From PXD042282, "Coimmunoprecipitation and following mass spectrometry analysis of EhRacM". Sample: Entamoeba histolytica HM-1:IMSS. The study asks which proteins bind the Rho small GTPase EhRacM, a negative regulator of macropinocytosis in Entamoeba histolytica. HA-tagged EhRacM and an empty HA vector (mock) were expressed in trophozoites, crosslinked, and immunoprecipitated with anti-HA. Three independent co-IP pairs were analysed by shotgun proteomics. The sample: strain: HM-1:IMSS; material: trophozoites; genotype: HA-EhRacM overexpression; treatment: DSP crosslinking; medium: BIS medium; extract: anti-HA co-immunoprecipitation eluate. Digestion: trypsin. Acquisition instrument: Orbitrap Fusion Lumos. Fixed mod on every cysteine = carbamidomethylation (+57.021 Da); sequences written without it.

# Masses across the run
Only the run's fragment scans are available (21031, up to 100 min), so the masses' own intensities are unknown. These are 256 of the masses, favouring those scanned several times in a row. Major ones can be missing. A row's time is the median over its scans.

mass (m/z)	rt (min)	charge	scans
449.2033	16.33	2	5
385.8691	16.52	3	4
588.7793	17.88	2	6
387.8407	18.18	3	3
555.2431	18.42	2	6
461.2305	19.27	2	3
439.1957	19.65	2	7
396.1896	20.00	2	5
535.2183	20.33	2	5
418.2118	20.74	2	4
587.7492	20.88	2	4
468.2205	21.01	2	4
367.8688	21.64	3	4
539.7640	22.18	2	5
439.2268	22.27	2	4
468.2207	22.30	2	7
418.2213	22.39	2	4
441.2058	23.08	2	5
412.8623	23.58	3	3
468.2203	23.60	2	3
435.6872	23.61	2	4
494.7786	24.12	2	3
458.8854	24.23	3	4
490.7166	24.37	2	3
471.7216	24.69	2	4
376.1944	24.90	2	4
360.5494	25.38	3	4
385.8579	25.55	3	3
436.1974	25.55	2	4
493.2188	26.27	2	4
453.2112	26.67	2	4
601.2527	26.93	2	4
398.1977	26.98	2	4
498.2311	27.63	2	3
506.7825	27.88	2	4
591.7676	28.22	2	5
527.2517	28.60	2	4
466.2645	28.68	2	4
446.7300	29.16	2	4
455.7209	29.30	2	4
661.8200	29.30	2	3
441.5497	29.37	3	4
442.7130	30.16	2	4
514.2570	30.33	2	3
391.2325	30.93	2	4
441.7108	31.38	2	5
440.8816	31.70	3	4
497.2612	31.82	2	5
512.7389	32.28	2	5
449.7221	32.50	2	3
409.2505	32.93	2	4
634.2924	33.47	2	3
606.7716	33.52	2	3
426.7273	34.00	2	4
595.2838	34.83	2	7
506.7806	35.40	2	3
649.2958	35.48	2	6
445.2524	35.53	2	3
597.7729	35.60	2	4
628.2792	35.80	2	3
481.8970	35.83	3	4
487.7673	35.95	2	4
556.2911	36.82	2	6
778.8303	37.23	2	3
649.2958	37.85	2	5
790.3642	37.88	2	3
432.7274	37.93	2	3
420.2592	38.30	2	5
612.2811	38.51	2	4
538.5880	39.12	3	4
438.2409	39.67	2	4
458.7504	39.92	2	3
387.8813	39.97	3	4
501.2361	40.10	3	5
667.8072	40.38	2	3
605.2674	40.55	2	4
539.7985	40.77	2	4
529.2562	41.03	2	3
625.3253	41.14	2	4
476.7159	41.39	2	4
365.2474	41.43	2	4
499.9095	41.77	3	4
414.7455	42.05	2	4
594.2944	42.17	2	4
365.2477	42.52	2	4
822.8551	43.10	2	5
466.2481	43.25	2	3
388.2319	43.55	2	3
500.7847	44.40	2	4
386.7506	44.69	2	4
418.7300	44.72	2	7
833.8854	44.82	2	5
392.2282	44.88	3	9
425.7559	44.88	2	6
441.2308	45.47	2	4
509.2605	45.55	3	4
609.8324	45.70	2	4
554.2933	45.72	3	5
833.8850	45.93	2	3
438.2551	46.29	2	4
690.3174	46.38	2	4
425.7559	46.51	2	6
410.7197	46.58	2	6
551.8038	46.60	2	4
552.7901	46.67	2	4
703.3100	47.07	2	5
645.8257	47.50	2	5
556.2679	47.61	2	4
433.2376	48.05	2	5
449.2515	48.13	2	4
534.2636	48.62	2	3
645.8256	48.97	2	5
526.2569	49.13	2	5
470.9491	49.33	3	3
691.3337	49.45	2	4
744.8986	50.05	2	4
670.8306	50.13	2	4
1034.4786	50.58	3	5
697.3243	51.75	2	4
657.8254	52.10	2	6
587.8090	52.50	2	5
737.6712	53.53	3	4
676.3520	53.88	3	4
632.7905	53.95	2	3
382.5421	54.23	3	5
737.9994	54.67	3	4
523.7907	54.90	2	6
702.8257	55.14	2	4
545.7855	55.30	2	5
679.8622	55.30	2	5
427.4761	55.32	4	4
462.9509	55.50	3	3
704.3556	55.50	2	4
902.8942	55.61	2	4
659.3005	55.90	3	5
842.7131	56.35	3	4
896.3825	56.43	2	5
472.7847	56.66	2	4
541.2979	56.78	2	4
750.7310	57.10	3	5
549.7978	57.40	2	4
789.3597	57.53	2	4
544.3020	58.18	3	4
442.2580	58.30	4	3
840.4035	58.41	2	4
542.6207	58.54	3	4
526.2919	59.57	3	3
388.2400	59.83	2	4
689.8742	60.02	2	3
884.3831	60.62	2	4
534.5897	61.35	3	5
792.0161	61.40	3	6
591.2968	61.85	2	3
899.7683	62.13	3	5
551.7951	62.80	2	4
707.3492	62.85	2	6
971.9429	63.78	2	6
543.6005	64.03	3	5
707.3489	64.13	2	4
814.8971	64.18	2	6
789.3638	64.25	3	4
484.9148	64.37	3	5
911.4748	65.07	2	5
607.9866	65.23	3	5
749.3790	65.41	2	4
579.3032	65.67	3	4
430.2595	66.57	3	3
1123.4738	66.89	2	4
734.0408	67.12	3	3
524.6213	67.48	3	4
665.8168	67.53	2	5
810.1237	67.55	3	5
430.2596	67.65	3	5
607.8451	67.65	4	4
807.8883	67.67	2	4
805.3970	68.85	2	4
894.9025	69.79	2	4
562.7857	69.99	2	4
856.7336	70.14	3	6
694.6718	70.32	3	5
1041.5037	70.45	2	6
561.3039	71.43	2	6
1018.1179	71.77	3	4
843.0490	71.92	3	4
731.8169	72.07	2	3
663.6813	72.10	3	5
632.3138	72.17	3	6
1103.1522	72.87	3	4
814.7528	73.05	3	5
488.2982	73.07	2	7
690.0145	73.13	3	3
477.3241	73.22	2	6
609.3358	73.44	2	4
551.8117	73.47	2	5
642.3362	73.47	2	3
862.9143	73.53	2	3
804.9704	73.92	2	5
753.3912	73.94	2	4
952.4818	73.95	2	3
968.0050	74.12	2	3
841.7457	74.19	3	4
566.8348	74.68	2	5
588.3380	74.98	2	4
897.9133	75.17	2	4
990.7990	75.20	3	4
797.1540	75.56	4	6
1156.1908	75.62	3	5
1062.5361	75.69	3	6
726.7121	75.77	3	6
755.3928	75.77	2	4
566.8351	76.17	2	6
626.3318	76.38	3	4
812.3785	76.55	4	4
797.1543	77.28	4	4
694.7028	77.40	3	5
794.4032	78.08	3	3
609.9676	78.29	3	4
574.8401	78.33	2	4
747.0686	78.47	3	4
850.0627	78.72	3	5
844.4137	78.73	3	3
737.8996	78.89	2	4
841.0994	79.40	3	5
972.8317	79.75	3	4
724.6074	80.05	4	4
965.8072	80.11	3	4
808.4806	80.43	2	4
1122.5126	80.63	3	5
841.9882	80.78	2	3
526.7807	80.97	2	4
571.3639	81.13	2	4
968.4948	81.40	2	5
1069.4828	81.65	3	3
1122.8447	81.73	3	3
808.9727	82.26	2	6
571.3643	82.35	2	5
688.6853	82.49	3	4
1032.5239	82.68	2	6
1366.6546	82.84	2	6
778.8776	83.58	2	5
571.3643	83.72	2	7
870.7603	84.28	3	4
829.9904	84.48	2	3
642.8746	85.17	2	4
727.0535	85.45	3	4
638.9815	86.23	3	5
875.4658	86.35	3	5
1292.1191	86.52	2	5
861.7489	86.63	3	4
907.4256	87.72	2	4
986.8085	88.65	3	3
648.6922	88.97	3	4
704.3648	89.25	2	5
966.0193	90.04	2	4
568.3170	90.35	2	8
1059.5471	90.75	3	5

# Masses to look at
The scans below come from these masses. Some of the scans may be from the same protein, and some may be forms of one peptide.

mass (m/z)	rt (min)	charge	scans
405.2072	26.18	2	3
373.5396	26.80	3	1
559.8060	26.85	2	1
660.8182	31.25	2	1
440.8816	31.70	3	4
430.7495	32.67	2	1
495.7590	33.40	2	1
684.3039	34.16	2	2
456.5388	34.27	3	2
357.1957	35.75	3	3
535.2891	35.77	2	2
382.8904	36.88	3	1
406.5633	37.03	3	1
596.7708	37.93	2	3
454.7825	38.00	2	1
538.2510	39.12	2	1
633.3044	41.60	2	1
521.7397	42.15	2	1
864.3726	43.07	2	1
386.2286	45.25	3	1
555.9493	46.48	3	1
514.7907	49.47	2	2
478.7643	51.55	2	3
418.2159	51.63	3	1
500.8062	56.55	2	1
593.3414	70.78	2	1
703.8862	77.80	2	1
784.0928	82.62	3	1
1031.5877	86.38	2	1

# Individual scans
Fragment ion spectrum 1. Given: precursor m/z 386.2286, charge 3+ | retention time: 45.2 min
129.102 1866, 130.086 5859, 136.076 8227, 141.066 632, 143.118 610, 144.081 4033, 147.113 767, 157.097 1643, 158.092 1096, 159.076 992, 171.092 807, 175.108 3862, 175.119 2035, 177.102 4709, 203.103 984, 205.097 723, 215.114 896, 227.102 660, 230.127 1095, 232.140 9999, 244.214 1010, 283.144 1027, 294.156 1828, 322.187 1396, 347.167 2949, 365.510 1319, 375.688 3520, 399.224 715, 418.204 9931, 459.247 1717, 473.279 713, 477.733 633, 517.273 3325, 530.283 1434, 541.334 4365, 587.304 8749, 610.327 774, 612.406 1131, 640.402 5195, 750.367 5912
Possible sequences:
  KLIADVVADGR (confidence 99%)
From: Acetyl-CoA synthetase, putative (EHI_178960, C4LUV9)
Assigned peaks: 232.140 y2 | 418.204 y4 | 640.402 b6 | 541.334 b5 | 517.273 y5 | 347.167 y3 | 175.119 y1 | 612.406 a6 | 158.092 y1-17 | 215.114 y2-17 | 399.224 int. IADV
Probable second peptide in the scan: TTGFYGAHFR/3 at m/z 386.19, with 203.103 b2 | 322.187 y2 | 459.247 y3 | 530.283 y4 | 587.304 y5 | 750.367 y6

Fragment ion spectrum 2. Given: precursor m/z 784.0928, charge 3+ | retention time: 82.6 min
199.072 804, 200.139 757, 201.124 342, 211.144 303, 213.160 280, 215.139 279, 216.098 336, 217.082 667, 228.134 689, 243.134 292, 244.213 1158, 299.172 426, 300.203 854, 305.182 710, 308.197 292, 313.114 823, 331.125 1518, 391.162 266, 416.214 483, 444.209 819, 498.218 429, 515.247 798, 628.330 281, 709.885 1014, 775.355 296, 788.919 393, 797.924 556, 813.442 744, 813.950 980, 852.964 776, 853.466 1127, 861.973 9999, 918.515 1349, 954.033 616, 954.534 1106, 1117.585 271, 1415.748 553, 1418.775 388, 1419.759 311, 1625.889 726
Possible sequences:
  DTNIALPPIGLQEADRLIDGTK (confidence 90%)
From: Acetyl-CoA synthetase, putative (EHI_178960, C4LUV9)
Assigned peaks: 861.973 y16^2+ | 331.125 b3 | 918.515 y17^2+ | 853.466 y16-17^2+ | 954.534 y18^2+ isotope | 813.950 y15^2+ isotope | 313.114 b3-18 | 444.209 b4 | 199.072 b2-18 | 515.247 b5 | 200.139 int. NI-28 | 813.442 y15^2+ | 1625.889 y15 | 305.182 y3 | 228.134 int. NI | 217.082 b2 | 954.033 y18^2+ | 1415.748 y13 | 416.214 a4 | 498.218 b5-17 | 299.172 int. NIA | 216.098 int. TN | 211.144 int. LP | 308.197 int. LPP | 628.330 b6 | 1117.585 y10

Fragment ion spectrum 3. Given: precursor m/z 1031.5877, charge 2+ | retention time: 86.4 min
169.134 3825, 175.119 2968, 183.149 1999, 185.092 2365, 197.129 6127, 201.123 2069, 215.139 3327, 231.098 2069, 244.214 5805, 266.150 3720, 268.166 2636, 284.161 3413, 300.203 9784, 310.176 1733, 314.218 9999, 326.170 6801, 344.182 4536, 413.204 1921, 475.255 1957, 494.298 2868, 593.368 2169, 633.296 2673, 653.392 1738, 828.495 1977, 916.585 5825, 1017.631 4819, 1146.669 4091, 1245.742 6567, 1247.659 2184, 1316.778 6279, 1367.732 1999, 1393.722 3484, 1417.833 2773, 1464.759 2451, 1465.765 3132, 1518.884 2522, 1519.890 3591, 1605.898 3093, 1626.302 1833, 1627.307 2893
Possible sequences:
  LTELSTTAVETPLLVALYK (confidence 99%)
From: RRP12 HEAT domain-containing protein (EHI_092660, C4LV26)
Assigned peaks: 326.170 b3-18 | 1245.742 y11 | 1316.778 y12 | 197.129 b2-18 | 916.585 y8 | 1017.631 y9 | 344.182 b3 | 1146.669 y10 | 1519.890 y14 isotope | 215.139 b2 | 1605.898 y15 | 494.298 y4 | 1417.833 y13 | 1518.884 y14 | 593.368 y5 | 201.123 int. LS | 231.098 int. TE | 310.176 y2

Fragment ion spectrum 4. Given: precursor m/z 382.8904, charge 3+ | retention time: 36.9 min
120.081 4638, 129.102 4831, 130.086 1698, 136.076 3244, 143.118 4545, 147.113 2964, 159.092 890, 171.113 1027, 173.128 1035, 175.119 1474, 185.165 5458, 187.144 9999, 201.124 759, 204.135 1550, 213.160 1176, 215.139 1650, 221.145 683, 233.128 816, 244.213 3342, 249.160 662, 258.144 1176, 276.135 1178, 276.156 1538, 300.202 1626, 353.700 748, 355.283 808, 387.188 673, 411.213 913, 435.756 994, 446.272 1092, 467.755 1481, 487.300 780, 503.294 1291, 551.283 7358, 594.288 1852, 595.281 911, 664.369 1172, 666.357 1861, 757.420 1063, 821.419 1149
Possible sequences:
  IVLDKNM(ox)IGK (confidence 99%)
From: Acetyl-CoA synthetase, putative (EHI_178960, C4LUV9)
Assigned peaks: 185.165 a2 | 129.102 y1-18 | 147.113 y1 | 130.086 y1-17 | 204.135 y2 | 467.755 y8^2+ | 213.160 b2 | 821.419 y7 | 757.420 y7-64 | 435.756 y8-64^2+ | 411.213 y7^2+ | 353.700 y6^2+

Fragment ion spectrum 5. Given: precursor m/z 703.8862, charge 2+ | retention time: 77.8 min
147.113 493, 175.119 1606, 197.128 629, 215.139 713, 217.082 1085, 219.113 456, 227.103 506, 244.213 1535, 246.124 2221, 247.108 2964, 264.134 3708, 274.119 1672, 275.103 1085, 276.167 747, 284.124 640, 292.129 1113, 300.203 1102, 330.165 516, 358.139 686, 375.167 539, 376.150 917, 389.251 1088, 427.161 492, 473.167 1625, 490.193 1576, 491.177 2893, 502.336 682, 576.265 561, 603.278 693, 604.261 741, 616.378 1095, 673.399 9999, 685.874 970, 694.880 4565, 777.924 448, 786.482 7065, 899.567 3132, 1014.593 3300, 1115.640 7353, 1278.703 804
Possible sequences:
  QYTDLLGNILTR (confidence 99%)
From: RRP12 HEAT domain-containing protein (EHI_092660, C4LV26)
Assigned peaks: 673.399 y6 | 1115.640 y10 | 786.482 y7 | 694.880 precursor-18^2+ | 264.134 a2 | 1014.593 y9 | 899.567 y8 | 491.177 b4-17 | 274.119 b2-18 | 175.119 y1 | 490.193 b4-18 | 292.129 b2 | 616.378 y5 | 389.251 y3 | 217.082 int. TD | 275.103 b2-17 | 376.150 b3-17 | 1278.703 y11 | 276.167 y2 | 604.261 b5-17 | 215.139 int. LT | 603.278 b5-18 | 502.336 y4 | 197.128 int. LT-18 | 375.167 b3-18 | 330.165 int. TDL

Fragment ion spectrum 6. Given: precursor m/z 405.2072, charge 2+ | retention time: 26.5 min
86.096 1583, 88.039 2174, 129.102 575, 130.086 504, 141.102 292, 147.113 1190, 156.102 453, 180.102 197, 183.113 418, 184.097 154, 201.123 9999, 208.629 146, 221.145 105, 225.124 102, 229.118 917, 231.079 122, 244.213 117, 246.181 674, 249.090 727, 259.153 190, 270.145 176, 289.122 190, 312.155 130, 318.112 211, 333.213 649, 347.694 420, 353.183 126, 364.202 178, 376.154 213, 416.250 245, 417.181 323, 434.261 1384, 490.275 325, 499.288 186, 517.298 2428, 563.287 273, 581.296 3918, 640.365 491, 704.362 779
Possible sequences:
  DIM(ox)TSVK (confidence 99%)
From: Acetyl-CoA synthetase, putative (EHI_178960, C4LUV9)
Assigned peaks: 201.123 a2 | 581.296 y5 | 517.298 y5-64 | 88.039 a1 | 86.096 immonium L/I | 434.261 y4 | 147.113 y1 | 229.118 b2 | 249.090 int. M(ox)T | 246.181 y2 | 333.213 y3 | 129.102 y1-18 | 130.086 y1-17 | 347.694 y6^2+ | 563.287 y5-18 | 416.250 y4-18 | 376.154 b3 | 208.629 y4-18^2+ | 312.155 b3-64 | 231.079 int. M(ox)T-18

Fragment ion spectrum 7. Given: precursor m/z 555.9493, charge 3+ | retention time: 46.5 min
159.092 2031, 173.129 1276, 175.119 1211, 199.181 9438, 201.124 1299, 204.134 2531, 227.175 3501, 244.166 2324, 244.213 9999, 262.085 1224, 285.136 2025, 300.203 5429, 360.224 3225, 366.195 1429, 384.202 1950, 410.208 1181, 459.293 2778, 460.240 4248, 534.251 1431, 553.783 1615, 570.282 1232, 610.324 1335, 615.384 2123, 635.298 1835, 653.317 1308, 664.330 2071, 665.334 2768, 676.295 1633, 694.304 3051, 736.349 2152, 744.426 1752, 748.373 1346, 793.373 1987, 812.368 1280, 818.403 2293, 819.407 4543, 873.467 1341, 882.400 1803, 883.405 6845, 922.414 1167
Possible sequences:
  KYGEDTVEEGVVGVGK (confidence 90%)
From: RRP12 HEAT domain-containing protein (EHI_092660, C4LV26)
Assigned peaks: 360.224 y4 | 694.304 b6 | 459.293 y5 | 204.134 y2 | 615.384 y7 | 793.373 b7 | 744.426 y8 | 676.295 b6-18 | 873.467 y9 | 922.414 b8
Probable second peptide in the scan: HFVWTTCTTTDGNK/3 at m/z 556.59, with 285.136 b2 | 384.202 b3 | 534.251 y5 | 570.282 b4 | 635.298 y6 | 736.349 y7

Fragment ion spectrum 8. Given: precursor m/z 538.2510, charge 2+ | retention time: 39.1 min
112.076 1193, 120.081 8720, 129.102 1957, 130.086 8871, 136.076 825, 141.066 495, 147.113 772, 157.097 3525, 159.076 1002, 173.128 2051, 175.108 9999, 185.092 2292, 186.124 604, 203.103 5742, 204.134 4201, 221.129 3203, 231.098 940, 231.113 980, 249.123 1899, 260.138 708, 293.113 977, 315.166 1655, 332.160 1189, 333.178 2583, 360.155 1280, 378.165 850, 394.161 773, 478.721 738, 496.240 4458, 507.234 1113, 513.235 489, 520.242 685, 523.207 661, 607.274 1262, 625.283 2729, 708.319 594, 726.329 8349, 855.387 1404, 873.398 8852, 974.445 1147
Possible sequences:
  TTFTEYEGK (confidence 99%)
From: Acetyl-CoA synthetase, putative (EHI_178960, C4LUV9)
Assigned peaks: 175.108 a2 | 130.086 y1-17 | 873.398 y7 | 120.081 immonium F | 726.329 y6 | 203.103 b2 | 496.240 y4 | 204.134 y2 | 221.129 int. TF-28 | 625.283 y5 | 333.178 y3 | 185.092 b2-18 | 129.102 y1-18 | 249.123 int. TF | 315.166 y3-18 | 855.387 y7-18 | 360.155 int. FTE-18 | 607.274 y5-18 | 332.160 b3-18 | 974.445 y8 | 231.113 int. TF-18 | 293.113 int. EY | 231.098 int. TE | 378.165 int. FTE | 136.076 immonium Y | 394.161 int. TEY | 147.113 y1 | 478.721 y8-18^2+ | 523.207 int. TEYE | 186.124 y2-18 | 708.319 y6-18

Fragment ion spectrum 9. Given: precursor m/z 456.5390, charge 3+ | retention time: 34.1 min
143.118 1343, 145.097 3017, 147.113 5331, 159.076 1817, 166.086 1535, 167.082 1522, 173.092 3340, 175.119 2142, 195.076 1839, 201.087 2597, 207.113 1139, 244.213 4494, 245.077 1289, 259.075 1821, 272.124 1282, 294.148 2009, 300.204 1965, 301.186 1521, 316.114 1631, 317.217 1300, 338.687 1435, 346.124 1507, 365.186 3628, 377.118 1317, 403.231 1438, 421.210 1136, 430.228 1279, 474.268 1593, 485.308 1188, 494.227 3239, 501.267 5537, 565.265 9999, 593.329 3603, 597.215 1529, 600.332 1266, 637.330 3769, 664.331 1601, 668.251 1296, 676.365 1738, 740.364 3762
Possible sequences:
  ASTEDEAVAEAM(ox)K (confidence 99%)
From: Acetyl-CoA synthetase, putative (EHI_178960, C4LUV9)
Assigned peaks: 565.265 y5 | 501.267 y5-64 | 147.113 y1 | 365.186 y3 | 494.227 y4 | 294.148 y2 | 159.076 b2 | 316.114 int. DEA | 664.331 y6 | 301.186 y3-64 | 346.124 int. TED | 272.124 int. AEA | 430.228 y4-64 | 600.332 y6-64

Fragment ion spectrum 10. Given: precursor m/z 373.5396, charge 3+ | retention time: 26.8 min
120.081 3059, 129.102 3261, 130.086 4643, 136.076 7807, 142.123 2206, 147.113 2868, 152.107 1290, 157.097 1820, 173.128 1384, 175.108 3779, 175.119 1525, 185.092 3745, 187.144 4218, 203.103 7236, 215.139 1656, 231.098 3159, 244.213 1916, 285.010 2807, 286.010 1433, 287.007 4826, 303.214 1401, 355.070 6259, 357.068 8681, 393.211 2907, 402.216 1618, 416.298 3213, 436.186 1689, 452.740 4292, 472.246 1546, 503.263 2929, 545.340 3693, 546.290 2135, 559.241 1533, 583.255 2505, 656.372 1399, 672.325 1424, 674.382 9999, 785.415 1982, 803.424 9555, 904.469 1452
Possible sequences:
  LTTEEEIRK (confidence 99%)
From: Acetyl-CoA synthetase, putative (EHI_178960, C4LUV9)
Assigned peaks: 674.382 y5 | 803.424 y6 | 203.103 int. TT | 130.086 y1-17 | 452.740 y7^2+ | 187.144 a2 | 175.108 int. TT-28 | 185.092 int. TT-18 | 545.340 y4 | 129.102 y1-18 | 416.298 y3 | 231.098 int. TE | 503.263 y8^2+ | 393.211 y6-18^2+ | 147.113 y1 | 785.415 y6-18 | 215.139 b2 | 402.216 y6^2+ | 904.469 y7 | 303.214 y2 | 656.372 y5-18

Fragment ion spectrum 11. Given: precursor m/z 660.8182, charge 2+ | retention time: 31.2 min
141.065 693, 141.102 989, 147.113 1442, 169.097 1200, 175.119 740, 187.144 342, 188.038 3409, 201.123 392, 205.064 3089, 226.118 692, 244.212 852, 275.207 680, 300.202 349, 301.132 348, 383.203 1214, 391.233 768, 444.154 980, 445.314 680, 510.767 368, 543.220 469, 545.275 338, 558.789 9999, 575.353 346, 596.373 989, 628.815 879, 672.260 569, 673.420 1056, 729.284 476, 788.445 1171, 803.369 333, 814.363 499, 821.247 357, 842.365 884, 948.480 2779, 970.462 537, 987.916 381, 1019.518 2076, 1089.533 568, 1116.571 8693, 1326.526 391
Possible sequences:
  GM(ox)PACDVEGLKK (confidence 99%)
From: Acetyl-CoA synthetase, putative (EHI_178960, C4LUV9)
Assigned peaks: 558.789 y10^2+ | 1116.571 y10 | 205.064 b2 | 948.480 y8 | 1019.518 y9 | 147.113 y1 | 169.097 int. PA | 788.445 y7 | 673.420 y6 | 141.102 int. PA-28 | 444.154 int. PACD | 628.815 precursor-64^2+ | 141.065 b2-64 | 275.207 y2 | 445.314 y4 | 543.220 int. PACDV

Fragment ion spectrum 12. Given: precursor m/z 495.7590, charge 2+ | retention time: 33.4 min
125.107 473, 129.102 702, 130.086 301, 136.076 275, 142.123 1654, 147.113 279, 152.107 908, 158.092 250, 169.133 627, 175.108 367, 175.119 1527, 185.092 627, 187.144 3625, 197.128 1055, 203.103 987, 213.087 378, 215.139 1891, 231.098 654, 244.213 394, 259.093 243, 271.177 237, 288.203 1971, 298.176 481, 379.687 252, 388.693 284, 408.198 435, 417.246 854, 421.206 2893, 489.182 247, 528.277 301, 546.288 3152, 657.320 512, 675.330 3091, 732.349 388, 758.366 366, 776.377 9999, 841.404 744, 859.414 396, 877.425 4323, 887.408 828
Against scan 10, the neutral mass is about 128.09 Da lighter. The peaks in common include scan 10's b2. Moved by the same mass: that scan's y2 to 175.119 (y1 here), y3 to 288.203 (y2 here), y4 to 417.246 (y3 here), y5 to 546.288 (y4 here), y6 to 675.330 (y5 here).
Possible sequences:
  LTTEEEIR (confidence 99%)
From: Acetyl-CoA synthetase, putative (EHI_178960, C4LUV9)
Assigned peaks: 776.377 y6 | 877.425 y7 | 187.144 a2 | 546.288 y4 | 675.330 y5 | 288.203 y2 | 215.139 b2 | 175.119 y1 | 197.128 b2-18 | 203.103 int. TT | 417.246 y3 | 231.098 int. TE | 185.092 int. TT-18 | 657.320 y5-18 | 298.176 b3-18 | 859.414 y7-18 | 213.087 int. TE-18 | 175.108 int. TT-28 | 758.366 y6-18 | 528.277 y4-18 | 388.693 y6^2+ | 379.687 y6-18^2+ | 158.092 y1-17 | 489.182 int. TEEE | 259.093 int. EE | 271.177 y2-17

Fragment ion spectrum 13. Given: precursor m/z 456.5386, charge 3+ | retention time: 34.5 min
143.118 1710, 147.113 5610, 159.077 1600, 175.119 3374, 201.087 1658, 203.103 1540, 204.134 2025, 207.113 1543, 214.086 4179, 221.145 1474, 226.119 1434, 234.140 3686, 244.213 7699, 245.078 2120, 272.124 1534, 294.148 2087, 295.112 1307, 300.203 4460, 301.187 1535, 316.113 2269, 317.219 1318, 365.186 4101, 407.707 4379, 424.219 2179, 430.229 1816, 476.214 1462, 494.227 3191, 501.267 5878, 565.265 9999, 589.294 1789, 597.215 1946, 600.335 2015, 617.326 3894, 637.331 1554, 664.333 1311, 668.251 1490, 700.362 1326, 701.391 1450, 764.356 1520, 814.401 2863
The same precursor as scan 9 and at about the same time. Recurring here: scan 9's b2, y1, y2, y3, y4, y5 and y6.
Possible sequences:
  ASTEDEAVAEAM(ox)K (confidence 99%)
From: Acetyl-CoA synthetase, putative (EHI_178960, C4LUV9)
Assigned peaks: 565.265 y5 | 501.267 y5-64 | 147.113 y1 | 365.186 y3 | 494.227 y4 | 316.113 int. DEA | 294.148 y2 | 600.335 y6-64 | 430.229 y4-64 | 159.077 b2 | 301.187 y3-64 | 272.124 int. AEA | 476.214 y4-18 | 664.333 y6

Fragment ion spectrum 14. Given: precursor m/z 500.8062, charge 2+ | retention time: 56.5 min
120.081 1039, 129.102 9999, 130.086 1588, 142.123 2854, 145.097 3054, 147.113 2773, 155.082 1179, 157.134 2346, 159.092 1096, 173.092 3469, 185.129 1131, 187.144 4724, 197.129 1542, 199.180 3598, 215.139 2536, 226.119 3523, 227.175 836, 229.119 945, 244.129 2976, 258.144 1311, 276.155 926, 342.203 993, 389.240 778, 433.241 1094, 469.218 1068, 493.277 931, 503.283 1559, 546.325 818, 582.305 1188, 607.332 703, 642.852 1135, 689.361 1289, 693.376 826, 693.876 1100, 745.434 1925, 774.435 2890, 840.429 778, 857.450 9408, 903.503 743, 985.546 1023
Possible sequences:
  LIDIITQGK (confidence 98%)
From: Aldose 1-epimerase (EHI_094090, A0A8U0WNW4)
Assigned peaks: 129.102 y1-18 | 199.180 a2 | 774.435 y7 | 147.113 y1 | 130.086 y1-17 | 433.241 y4 | 342.203 b3 | 227.175 b2 | 546.325 y5
Probable second peptide in the scan: ITALDKPAWNLEK/3 at m/z 500.28, with 215.139 b2 | 276.155 y2 | 389.240 y3 | 503.283 y4 | 689.361 y5 | 857.450 y7 | 985.546 y8

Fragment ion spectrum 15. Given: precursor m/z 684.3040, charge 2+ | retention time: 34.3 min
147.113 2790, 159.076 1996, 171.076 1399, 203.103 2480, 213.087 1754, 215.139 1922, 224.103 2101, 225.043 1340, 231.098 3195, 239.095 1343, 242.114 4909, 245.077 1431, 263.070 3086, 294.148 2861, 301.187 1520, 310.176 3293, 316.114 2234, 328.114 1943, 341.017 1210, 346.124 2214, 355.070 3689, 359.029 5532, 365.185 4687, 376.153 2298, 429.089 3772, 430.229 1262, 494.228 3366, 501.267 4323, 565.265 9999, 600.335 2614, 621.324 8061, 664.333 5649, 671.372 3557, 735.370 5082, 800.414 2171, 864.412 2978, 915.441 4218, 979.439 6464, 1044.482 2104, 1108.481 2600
The same neutral mass as scan 13, in a different charge state and at about the same time. Shared peaks include that scan's b2, y1, y2, y3, y4, y5 and y6.
Possible sequences:
  ASTEDEAVAEAM(ox)K (confidence 99%)
From: Acetyl-CoA synthetase, putative (EHI_178960, C4LUV9)
Assigned peaks: 565.265 y5 | 979.439 y9 | 664.333 y6 | 735.370 y7 | 242.114 b3-18 | 365.185 y3 | 501.267 y5-64 | 915.441 y9-64 | 671.372 y7-64 | 494.228 y4 | 231.098 int. TE | 864.412 y8 | 294.148 y2 | 147.113 y1 | 600.335 y6-64 | 1108.481 y10 | 203.103 int. TE-28 | 316.114 int. DEA | 346.124 int. TED | 800.414 y8-64 | 1044.482 y10-64 | 159.076 b2 | 328.114 int. TED-18 | 213.087 int. TE-18 | 301.187 y3-64 | 245.077 int. ED | 430.229 y4-64

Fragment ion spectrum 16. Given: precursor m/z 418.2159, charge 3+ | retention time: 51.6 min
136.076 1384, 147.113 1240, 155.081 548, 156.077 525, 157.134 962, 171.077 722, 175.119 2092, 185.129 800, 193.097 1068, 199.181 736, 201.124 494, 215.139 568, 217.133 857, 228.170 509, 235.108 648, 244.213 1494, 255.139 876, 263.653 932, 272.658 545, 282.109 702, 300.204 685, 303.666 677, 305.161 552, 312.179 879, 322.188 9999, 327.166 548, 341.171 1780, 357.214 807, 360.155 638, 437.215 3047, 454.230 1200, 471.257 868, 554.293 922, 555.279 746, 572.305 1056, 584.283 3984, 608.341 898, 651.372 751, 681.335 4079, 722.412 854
Possible sequences:
  KVENTPFDFR (confidence 99%)
From: Aldose 1-epimerase (EHI_094090, A0A8U0WNW4)
Assigned peaks: 322.188 y2 | 681.335 y5 | 584.283 y4 | 437.215 y3 | 175.119 y1 | 341.171 y5^2+ | 454.230 b4-17 | 572.305 b5 | 554.293 b5-18 | 471.257 b4 | 357.214 b3 | 555.279 b5-17 | 360.155 int. PFD | 305.161 y2-17 | 228.170 b2

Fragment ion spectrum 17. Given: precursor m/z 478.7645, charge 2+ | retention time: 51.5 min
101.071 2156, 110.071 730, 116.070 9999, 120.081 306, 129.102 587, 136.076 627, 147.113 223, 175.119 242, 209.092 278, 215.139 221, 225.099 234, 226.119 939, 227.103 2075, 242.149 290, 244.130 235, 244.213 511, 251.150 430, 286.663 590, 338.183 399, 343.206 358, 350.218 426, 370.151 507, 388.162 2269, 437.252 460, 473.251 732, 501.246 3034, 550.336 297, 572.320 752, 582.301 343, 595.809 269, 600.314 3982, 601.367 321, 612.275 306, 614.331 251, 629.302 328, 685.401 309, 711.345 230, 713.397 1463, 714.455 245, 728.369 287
Possible sequences:
  YSHLVIQP (confidence 99%)
From: Acetyl-CoA synthetase, putative (EHI_178960, C4LUV9)
Assigned peaks: 116.070 y1 | 600.314 b5 | 501.246 b4 | 388.162 b3 | 101.071 immonium Q | 227.103 y2-17 | 713.397 b6 | 226.119 y2-18 | 572.320 a5 | 473.251 a4 | 110.071 immonium H | 136.076 immonium Y | 370.151 b3-18 | 437.252 int. SHLV | 251.150 int. HL | 350.218 int. HLV | 338.183 int. SHL | 582.301 b5-18 | 685.401 a6 | 242.149 int. IQ | 244.130 y2 | 225.099 int. SH

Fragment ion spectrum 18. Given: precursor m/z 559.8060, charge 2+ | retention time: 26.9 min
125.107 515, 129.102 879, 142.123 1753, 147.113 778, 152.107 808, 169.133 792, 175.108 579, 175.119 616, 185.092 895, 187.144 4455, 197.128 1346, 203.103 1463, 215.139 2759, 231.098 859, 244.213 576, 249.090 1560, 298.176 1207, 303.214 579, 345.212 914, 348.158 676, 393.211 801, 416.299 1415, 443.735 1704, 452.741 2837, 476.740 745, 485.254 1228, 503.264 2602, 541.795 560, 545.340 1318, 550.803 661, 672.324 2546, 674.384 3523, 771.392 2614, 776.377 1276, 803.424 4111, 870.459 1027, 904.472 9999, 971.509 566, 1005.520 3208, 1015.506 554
The same neutral mass as scan 10, at another charge and at about the same time. The peaks in common include that scan's y2, y3, y4, y5, y6, y7, y7^2+ and y8^2+.
Possible sequences:
  LTTEEEIRK (confidence 99%)
From: Acetyl-CoA synthetase, putative (EHI_178960, C4LUV9)
Assigned peaks: 904.472 y7 | 187.144 a2 | 803.424 y6 | 674.384 y5 | 1005.520 y8 | 452.741 y7^2+ | 215.139 b2 | 503.264 y8^2+ | 443.735 y7-18^2+ | 203.103 int. TT | 416.299 y3 | 197.128 b2-18 | 545.340 y4 | 298.176 b3-18 | 185.092 int. TT-18 | 129.102 y1-18 | 231.098 int. TE | 393.211 y6-18^2+ | 147.113 y1 | 550.803 precursor-18^2+ | 303.214 y2 | 175.108 int. TT-28
Probable second peptide in the scan: M(ox)TVVLSHCR/2 at m/z 559.78, with 175.119 y1 | 249.090 b2 | 348.158 b3 | 672.324 y5 | 771.392 y6 | 870.459 y7 | 971.509 y8

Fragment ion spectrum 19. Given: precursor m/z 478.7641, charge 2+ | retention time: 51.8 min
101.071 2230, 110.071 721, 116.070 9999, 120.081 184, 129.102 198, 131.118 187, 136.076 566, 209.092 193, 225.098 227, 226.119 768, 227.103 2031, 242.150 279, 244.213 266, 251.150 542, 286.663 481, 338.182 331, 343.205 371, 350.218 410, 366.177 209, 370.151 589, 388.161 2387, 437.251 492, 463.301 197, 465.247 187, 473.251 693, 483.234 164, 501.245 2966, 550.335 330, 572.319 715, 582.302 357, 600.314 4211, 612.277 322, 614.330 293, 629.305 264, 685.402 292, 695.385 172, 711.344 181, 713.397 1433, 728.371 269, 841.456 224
Same precursor as scan 17 and at about the same time. Shared peaks include scan 17's b3, b4, b5, b6 and y1.
Possible sequences:
  YSHLVIQP (confidence 95%)
From: Acetyl-CoA synthetase, putative (EHI_178960, C4LUV9)
Assigned peaks: 116.070 y1 | 600.314 b5 | 501.245 b4 | 388.161 b3 | 101.071 immonium Q | 227.103 y2-17 | 713.397 b6 | 226.119 y2-18 | 110.071 immonium H | 572.319 a5 | 473.251 a4 | 370.151 b3-18 | 136.076 immonium Y | 251.150 int. HL | 437.251 int. SHLV | 350.218 int. HLV | 582.302 b5-18 | 338.182 int. SHL | 685.402 a6 | 242.150 int. IQ | 225.098 int. SH | 841.456 b7 | 463.301 int. HLVI | 695.385 b6-18 | 483.234 b4-18

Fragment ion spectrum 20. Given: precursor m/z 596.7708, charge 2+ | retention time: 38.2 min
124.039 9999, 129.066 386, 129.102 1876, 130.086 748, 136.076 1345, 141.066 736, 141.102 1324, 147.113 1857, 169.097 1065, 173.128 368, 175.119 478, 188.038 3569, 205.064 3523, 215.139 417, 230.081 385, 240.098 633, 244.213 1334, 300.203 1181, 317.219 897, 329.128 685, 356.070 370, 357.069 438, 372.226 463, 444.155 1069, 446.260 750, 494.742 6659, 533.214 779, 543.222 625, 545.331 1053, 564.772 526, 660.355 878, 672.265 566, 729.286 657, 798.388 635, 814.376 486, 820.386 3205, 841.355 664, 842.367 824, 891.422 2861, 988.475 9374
Against scan 11, the neutral mass is about 128.09 Da lighter. Shared peaks include that scan's b2 and y1. Moved by the same mass: scan 11's y4 to 317.219 (y3 here), y6 to 545.331 (y5 here), y7 to 660.355 (y6 here), y8 to 820.386 (y7 here), y9 to 891.422 (y8 here).
Possible sequences:
  GM(ox)PACDVEGLK (confidence 99%)
From: Acetyl-CoA synthetase, putative (EHI_178960, C4LUV9)
Assigned peaks: 988.475 y9 | 494.742 y9^2+ | 205.064 b2 | 820.386 y7 | 891.422 y8 | 129.102 y1-18 | 147.113 y1 | 141.102 int. PA-28 | 444.155 int. PACD | 169.097 int. PA | 545.331 y5 | 317.219 y3 | 660.355 y6 | 446.260 y4 | 130.086 y1-17 | 141.066 b2-64 | 329.128 int. PAC | 543.222 int. PACDV | 672.265 int. PACDVE | 564.772 precursor-64^2+

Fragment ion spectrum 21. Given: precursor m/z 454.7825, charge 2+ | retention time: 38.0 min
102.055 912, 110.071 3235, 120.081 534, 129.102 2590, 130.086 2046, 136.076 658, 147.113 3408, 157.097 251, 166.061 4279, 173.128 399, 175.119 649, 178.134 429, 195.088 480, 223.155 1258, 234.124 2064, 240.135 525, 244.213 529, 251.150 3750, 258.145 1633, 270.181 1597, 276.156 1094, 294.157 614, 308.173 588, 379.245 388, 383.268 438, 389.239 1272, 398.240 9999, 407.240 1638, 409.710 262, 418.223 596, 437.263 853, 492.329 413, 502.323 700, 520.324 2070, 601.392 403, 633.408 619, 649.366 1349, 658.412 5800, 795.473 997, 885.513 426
Possible sequences:
  IHGVLLEK (confidence 99%)
From: Acetyl-CoA synthetase, putative (EHI_178960, C4LUV9)
Assigned peaks: 398.240 y7^2+ | 658.412 y6 | 251.150 b2 | 147.113 y1 | 110.071 immonium H | 129.102 y1-18 | 520.324 b5 | 130.086 y1-17 | 407.240 b4 | 258.145 y2-18 | 270.181 int. GVL | 389.239 y3 | 223.155 a2 | 276.156 y2 | 795.473 y7 | 102.055 immonium E | 502.323 y4 | 633.408 b6 | 294.157 int. HGV | 308.173 b3 | 195.088 int. HG | 383.268 int. GVLL | 492.329 a5 | 601.392 y5 | 379.245 a4 | 157.097 int. GV

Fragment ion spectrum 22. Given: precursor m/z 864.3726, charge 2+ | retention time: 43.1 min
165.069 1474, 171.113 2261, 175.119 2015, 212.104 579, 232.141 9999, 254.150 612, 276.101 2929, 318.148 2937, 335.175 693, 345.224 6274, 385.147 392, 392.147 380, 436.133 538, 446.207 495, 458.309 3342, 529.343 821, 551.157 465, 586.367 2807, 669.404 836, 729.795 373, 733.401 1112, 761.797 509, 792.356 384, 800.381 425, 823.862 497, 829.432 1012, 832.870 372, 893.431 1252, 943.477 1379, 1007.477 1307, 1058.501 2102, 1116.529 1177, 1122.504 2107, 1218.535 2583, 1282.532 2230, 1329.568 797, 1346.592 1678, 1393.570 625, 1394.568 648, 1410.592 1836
Possible sequences:
  GIM(ox)QCDNCM(ox)GAIIGR (confidence 99%)
From: Aldose 1-epimerase (EHI_094090, A0A8U0WNW4)
Assigned peaks: 232.141 y2 | 345.224 y3 | 458.309 y4 | 318.148 b3 | 276.101 int. M(ox)Q | 586.367 y6 | 1218.535 y11-64 | 171.113 b2 | 1282.532 y11 | 1122.504 y10 | 1058.501 y10-64 | 175.119 y1 | 1410.592 y12 | 1346.592 y12-64 | 943.477 y9-64 | 1007.477 y9 | 893.431 y8 | 733.401 y7 | 829.432 y8-64 | 669.404 y7-64 | 529.343 y5 | 1394.568 y12-17 isotope | 1393.570 y12-17 | 254.150 b3-64 | 436.133 int. M(ox)QC | 446.207 b4 | 551.157 int. M(ox)QCD

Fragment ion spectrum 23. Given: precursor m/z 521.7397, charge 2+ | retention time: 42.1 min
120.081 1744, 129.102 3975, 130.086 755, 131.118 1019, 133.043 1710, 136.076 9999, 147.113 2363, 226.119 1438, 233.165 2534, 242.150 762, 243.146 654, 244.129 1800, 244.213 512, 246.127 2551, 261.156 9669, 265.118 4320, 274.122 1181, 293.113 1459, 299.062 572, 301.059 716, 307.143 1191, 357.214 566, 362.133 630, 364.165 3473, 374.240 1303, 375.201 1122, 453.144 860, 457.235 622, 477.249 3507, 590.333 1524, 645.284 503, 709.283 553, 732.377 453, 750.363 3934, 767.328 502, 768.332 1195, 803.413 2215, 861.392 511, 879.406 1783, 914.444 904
Possible sequences:
  YECIIGCK (confidence 99%)
From: Acetyl-CoA synthetase, putative (EHI_178960, C4LUV9)
Assigned peaks: 136.076 immonium Y | 265.118 a2 | 129.102 y1-18 | 750.363 y6 | 477.249 y4 | 364.165 y3 | 246.127 int. CI-28 | 147.113 y1 | 879.406 y7 | 133.043 immonium C(cam) | 590.333 y5 | 293.113 b2 | 307.143 y2 | 274.122 int. CI | 453.144 b3 | 130.086 y1-17 | 861.392 y7-18

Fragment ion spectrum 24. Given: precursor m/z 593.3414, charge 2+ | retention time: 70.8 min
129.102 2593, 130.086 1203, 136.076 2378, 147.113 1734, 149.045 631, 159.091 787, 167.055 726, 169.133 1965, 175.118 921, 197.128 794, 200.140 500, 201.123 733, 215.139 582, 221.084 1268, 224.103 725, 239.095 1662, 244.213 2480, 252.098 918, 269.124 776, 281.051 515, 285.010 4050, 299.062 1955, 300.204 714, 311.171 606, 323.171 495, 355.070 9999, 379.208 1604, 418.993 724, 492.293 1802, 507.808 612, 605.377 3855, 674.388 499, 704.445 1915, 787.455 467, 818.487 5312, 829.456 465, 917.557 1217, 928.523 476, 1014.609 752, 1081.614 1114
Possible sequences:
  NGPVNVLIGFR (confidence 99%)
From: Aldose 1-epimerase (EHI_094090, A0A8U0WNW4)
Assigned peaks: 818.487 y7 | 605.377 y5 | 704.445 y6 | 492.293 y4 | 379.208 y3 | 917.557 y8 | 175.118 y1 | 252.098 b3-17 | 269.124 b3 | 1014.609 y9 | 507.808 y9^2+ | 311.171 int. PVN

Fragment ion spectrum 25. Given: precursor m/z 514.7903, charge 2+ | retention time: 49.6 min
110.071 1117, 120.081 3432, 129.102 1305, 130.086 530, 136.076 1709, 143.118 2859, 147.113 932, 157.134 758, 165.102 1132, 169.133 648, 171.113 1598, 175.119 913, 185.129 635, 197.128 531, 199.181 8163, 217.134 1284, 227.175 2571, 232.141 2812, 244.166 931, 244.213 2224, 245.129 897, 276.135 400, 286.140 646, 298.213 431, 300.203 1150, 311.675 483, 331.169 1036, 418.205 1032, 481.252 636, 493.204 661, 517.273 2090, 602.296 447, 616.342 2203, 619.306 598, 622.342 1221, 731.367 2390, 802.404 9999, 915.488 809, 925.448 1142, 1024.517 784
Against scan 1, this peptide measures about 128.10 Da lighter. The peaks in common include scan 1's y1, y2, y4 and y5.
Possible sequences:
  LIADVVADGR (confidence 99%)
From: Acetyl-CoA synthetase, putative (EHI_178960, C4LUV9)
Assigned peaks: 802.404 y8 | 199.181 a2 | 143.118 int. VA-28 | 232.141 y2 | 227.175 b2 | 731.367 y7 | 616.342 y6 | 517.273 y5 | 171.113 int. VA | 418.205 y4 | 175.119 y1 | 915.488 y9 | 157.134 int. IA-28 | 286.140 int. ADV | 185.129 int. IA | 298.213 b3

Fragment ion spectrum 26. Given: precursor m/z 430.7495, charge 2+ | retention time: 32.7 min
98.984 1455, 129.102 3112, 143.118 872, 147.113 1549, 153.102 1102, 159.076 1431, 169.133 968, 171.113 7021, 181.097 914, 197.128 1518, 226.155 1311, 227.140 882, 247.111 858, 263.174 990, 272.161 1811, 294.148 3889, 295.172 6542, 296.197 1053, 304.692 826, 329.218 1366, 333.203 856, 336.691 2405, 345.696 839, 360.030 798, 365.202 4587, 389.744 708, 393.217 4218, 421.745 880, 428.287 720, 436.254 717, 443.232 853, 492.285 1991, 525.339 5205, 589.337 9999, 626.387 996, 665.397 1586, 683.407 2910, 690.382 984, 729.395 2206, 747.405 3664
Possible sequences:
  IGTPVVM(ox)K (confidence 99%)
From: Acetyl-CoA synthetase, putative (EHI_178960, C4LUV9)
Assigned peaks: 589.337 y5 | 171.113 b2 | 295.172 y5^2+ | 525.339 y5-64 | 365.202 y7-18^2+ | 393.217 y3 | 294.148 y2 | 747.405 y7 | 129.102 y1-18 | 683.407 y7-64 | 336.691 y6-18^2+ | 729.395 y7-18 | 492.285 y4 | 272.161 b3 | 147.113 y1 | 197.128 int. PV | 159.076 int. GT | 329.218 y3-64 | 153.102 b2-18 | 296.197 int. PVV | 626.387 y6-64 | 263.174 y5-64^2+ | 690.382 y6 | 169.133 int. PV-28 | 421.745 precursor-18^2+ | 143.118 a2 | 247.111 int. VM(ox) | 443.232 int. PVVM(ox) | 345.696 y6^2+ | 428.287 y4-64

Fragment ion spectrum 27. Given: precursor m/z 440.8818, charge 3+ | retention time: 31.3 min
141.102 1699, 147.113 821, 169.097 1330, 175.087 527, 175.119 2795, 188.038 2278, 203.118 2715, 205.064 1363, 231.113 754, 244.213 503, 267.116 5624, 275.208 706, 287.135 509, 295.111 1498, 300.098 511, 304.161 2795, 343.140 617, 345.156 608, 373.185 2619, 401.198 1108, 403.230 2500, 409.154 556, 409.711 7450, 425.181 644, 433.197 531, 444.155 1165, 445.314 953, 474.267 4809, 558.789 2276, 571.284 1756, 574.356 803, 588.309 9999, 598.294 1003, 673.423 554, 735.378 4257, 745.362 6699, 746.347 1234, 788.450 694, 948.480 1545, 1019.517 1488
Same neutral mass as scan 11, at another charge and at about the same time. Recurring here: scan 11's y1, y2, y4, y6, y7, y8, y9 and y10^2+.
Possible sequences:
  GM(ox)PACDVEGLKK (confidence 90%)
From: Acetyl-CoA synthetase, putative (EHI_178960, C4LUV9)
Assigned peaks: 558.789 y10^2+ | 948.480 y8 | 1019.517 y9 | 205.064 b2 | 445.314 y4 | 147.113 y1 | 574.356 y5 | 275.208 y2 | 788.450 y7 | 673.423 y6
Probable second peptide in the scan: M(ox)FNAVER/2 at m/z 441.71, with 175.119 y1 | 295.111 b2 | 304.161 y2 | 403.230 y3 | 409.154 b3 | 474.267 y4 | 588.309 y5 | 735.378 y6

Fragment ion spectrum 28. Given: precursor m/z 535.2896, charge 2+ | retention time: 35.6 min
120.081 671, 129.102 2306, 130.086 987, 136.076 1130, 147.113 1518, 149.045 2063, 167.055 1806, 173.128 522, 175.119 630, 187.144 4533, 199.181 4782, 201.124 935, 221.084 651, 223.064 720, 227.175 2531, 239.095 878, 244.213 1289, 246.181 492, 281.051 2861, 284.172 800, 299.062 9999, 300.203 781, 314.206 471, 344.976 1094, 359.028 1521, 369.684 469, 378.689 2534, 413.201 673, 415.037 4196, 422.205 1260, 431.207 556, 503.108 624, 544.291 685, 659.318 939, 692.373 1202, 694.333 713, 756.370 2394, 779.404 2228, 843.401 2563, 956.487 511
Possible sequences:
  ILSPDIM(ox)HK (confidence 99%)
From: Acetyl-CoA synthetase, putative (EHI_178960, C4LUV9)
Assigned peaks: 199.181 a2 | 843.401 y7 | 378.689 y6^2+ | 227.175 b2 | 756.370 y6 | 129.102 y1-18 | 779.404 y7-64 | 147.113 y1 | 422.205 y7^2+ | 692.373 y6-64 | 130.086 y1-17 | 659.318 y5 | 284.172 y2 | 544.291 y4 | 413.201 y7-18^2+ | 431.207 y3 | 956.487 y8 | 314.206 b3 | 369.684 y6-18^2+

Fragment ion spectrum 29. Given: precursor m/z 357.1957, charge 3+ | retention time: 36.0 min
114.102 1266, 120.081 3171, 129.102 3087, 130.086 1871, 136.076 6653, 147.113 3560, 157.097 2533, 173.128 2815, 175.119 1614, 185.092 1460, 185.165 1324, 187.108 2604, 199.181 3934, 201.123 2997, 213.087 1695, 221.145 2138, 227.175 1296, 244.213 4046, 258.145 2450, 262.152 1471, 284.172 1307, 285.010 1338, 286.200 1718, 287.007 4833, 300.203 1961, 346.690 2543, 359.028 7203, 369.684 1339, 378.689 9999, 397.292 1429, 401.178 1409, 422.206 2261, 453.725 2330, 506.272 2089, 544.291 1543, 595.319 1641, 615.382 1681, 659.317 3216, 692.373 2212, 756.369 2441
Same neutral mass as scan 28, at another charge and at about the same time. The peaks in common include that scan's b2, y1, y2, y4, y5, y6, y6^2+ and y7^2+.
Possible sequences:
  ILSPDIM(ox)HK (confidence 99%)
From: Acetyl-CoA synthetase, putative (EHI_178960, C4LUV9)
Assigned peaks: 378.689 y6^2+ | 199.181 a2 | 147.113 y1 | 659.317 y5 | 129.102 y1-18 | 346.690 y6-64^2+ | 756.369 y6 | 422.206 y7^2+ | 692.373 y6-64 | 130.086 y1-17 | 595.319 y5-64 | 544.291 y4 | 369.684 y6-18^2+ | 284.172 y2 | 227.175 b2

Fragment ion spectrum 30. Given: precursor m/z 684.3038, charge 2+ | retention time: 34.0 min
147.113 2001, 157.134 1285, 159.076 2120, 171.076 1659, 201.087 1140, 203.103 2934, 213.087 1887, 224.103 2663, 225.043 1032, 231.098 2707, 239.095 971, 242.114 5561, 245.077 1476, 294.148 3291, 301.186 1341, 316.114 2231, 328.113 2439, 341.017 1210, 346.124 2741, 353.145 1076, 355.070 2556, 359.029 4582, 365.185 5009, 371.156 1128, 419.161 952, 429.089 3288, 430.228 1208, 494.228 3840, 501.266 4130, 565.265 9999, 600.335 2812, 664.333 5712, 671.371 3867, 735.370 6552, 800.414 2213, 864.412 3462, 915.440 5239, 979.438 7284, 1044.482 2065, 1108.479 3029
The same precursor as scan 15 and at about the same time. Recurring here: that scan's y3, y4, y5, y6, y7, y8, y9 and y10.
Possible sequences:
  ASTEDEAVAEAM(ox)K (confidence 99%)
From: Acetyl-CoA synthetase, putative (EHI_178960, C4LUV9)
Assigned peaks: 565.265 y5 | 979.438 y9 | 735.370 y7 | 664.333 y6 | 242.114 b3-18 | 915.440 y9-64 | 365.185 y3 | 501.266 y5-64 | 671.371 y7-64 | 494.228 y4 | 864.412 y8 | 294.148 y2 | 1108.479 y10 | 203.103 int. TE-28 | 600.335 y6-64 | 346.124 int. TED | 231.098 int. TE | 328.113 int. TED-18 | 316.114 int. DEA | 800.414 y8-64 | 159.076 b2 | 1044.482 y10-64 | 147.113 y1 | 213.087 int. TE-18 | 245.077 int. ED | 301.186 y3-64 | 430.228 y4-64 | 201.087 int. EA | 371.156 b4-18 | 419.161 int. AEAM(ox)

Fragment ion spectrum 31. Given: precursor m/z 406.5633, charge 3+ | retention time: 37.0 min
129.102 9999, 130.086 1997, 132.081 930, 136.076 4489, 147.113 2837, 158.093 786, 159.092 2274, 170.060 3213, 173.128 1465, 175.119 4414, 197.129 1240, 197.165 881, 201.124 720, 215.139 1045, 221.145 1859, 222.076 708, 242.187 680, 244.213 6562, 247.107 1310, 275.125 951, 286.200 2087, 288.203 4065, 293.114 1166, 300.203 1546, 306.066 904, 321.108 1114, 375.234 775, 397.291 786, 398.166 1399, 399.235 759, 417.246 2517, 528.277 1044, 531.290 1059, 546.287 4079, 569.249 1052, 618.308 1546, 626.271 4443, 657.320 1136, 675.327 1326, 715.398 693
Against scan 12, this peptide measures about 227.16 Da heavier. Recurring here: scan 12's y1, y2, y3, y4 and y5.
Possible sequences:
  VKLTTEEEIR (confidence 99%)
From: Acetyl-CoA synthetase, putative (EHI_178960, C4LUV9)
Assigned peaks: 175.119 y1 | 546.287 y4 | 288.203 y2 | 417.246 y3 | 675.327 y5 | 657.320 y5-18 | 528.277 y4-18 | 158.093 y1-17 | 399.235 y3-18

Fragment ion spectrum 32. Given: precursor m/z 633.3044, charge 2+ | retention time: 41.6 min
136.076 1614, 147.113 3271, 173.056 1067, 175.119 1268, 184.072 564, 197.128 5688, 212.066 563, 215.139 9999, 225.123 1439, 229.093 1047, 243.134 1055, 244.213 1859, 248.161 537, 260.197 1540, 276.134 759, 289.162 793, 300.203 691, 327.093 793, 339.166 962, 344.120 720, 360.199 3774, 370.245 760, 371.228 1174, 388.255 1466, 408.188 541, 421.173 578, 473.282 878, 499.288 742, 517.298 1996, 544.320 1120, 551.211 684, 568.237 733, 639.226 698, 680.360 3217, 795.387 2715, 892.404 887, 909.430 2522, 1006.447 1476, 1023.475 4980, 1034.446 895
Possible sequences:
  EINNDYEQLK (confidence 99%)
From: Aldose 1-epimerase (EHI_094090, A0A8U0WNW4)
Assigned peaks: 215.139 a2 | 1023.475 y8 | 147.113 y1 | 680.360 y5 | 795.387 y6 | 909.430 y7 | 517.298 y4 | 136.076 immonium Y | 260.197 y2 | 1006.447 y8-17 | 388.255 y3 | 225.123 b2-18 | 371.228 y3-17 | 243.134 b2 | 229.093 int. NN | 339.166 b3-18 | 892.404 y7-17 | 370.245 y3-18 | 499.288 y4-18 | 568.237 b5-18 | 344.120 int. NND | 421.173 int. YEQ

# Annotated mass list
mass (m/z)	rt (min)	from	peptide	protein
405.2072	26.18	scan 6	DIM(ox)TSVK	Acetyl-CoA synthetase, putative (C4LUV9)
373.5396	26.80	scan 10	LTTEEEIRK	Acetyl-CoA synthetase, putative (C4LUV9)
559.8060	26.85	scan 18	LTTEEEIRK	Acetyl-CoA synthetase, putative (C4LUV9)
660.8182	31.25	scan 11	GM(ox)PACDVEGLKK	Acetyl-CoA synthetase, putative (C4LUV9)
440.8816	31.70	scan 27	GM(ox)PACDVEGLKK	Acetyl-CoA synthetase, putative (C4LUV9)
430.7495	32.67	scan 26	IGTPVVM(ox)K	Acetyl-CoA synthetase, putative (C4LUV9)
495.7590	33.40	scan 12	LTTEEEIR	Acetyl-CoA synthetase, putative (C4LUV9)
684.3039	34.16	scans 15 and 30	ASTEDEAVAEAM(ox)K	Acetyl-CoA synthetase, putative (C4LUV9)
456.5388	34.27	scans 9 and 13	ASTEDEAVAEAM(ox)K	Acetyl-CoA synthetase, putative (C4LUV9)
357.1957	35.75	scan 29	ILSPDIM(ox)HK	Acetyl-CoA synthetase, putative (C4LUV9)
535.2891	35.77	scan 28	ILSPDIM(ox)HK	Acetyl-CoA synthetase, putative (C4LUV9)
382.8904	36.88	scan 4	IVLDKNM(ox)IGK	Acetyl-CoA synthetase, putative (C4LUV9)
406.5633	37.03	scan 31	VKLTTEEEIR	Acetyl-CoA synthetase, putative (C4LUV9)
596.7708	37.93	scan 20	GM(ox)PACDVEGLK	Acetyl-CoA synthetase, putative (C4LUV9)
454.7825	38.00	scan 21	IHGVLLEK	Acetyl-CoA synthetase, putative (C4LUV9)
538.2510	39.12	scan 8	TTFTEYEGK	Acetyl-CoA synthetase, putative (C4LUV9)
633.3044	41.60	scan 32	EINNDYEQLK	Aldose 1-epimerase (A0A8U0WNW4)
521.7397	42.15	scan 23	YECIIGCK	Acetyl-CoA synthetase, putative (C4LUV9)
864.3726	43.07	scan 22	GIM(ox)QCDNCM(ox)GAIIGR	Aldose 1-epimerase (A0A8U0WNW4)
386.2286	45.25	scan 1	KLIADVVADGR	Acetyl-CoA synthetase, putative (C4LUV9)
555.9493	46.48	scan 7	KYGEDTVEEGVVGVGK	RRP12 HEAT domain-containing protein (C4LV26)
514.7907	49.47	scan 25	LIADVVADGR	Acetyl-CoA synthetase, putative (C4LUV9)
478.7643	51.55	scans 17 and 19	YSHLVIQP	Acetyl-CoA synthetase, putative (C4LUV9)
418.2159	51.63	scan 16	KVENTPFDFR	Aldose 1-epimerase (A0A8U0WNW4)
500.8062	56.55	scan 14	LIDIITQGK	Aldose 1-epimerase (A0A8U0WNW4)
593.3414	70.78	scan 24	NGPVNVLIGFR	Aldose 1-epimerase (A0A8U0WNW4)
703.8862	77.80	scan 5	QYTDLLGNILTR	RRP12 HEAT domain-containing protein (C4LV26)
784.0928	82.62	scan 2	DTNIALPPIGLQEADRLIDGTK	Acetyl-CoA synthetase, putative (C4LUV9)
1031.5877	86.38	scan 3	LTELSTTAVETPLLVALYK	RRP12 HEAT domain-containing protein (C4LV26)

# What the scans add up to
- Scans 1, 2, 4, 6, 8, 9, 10, 11, 12, 13, 15, 17, 18, 19, 20, 21, 23, 25, 26, 27, 28, 29, 30 and 31: 17 peptides of Acetyl-CoA synthetase, putative (EHI_178960, C4LUV9). These scans cover residues 470-489, 505-534, 542-552, 556-562, 570-577, 583-590, 613-634, 644-655, 692-701 and 706-713 of its 713 residues.
- Scans 3, 5 and 7: 3 peptides of RRP12 HEAT domain-containing protein (EHI_092660, C4LV26). These scans cover residues 214-232, 313-324 and 876-891 of its 1116 residues.
- Scans 14, 16, 22, 24 and 32: 5 peptides of Aldose 1-epimerase (EHI_094090, A0A8U0WNW4). These scans cover residues 40-59, 63-77, 213-222 and 230-239 of its 341 residues.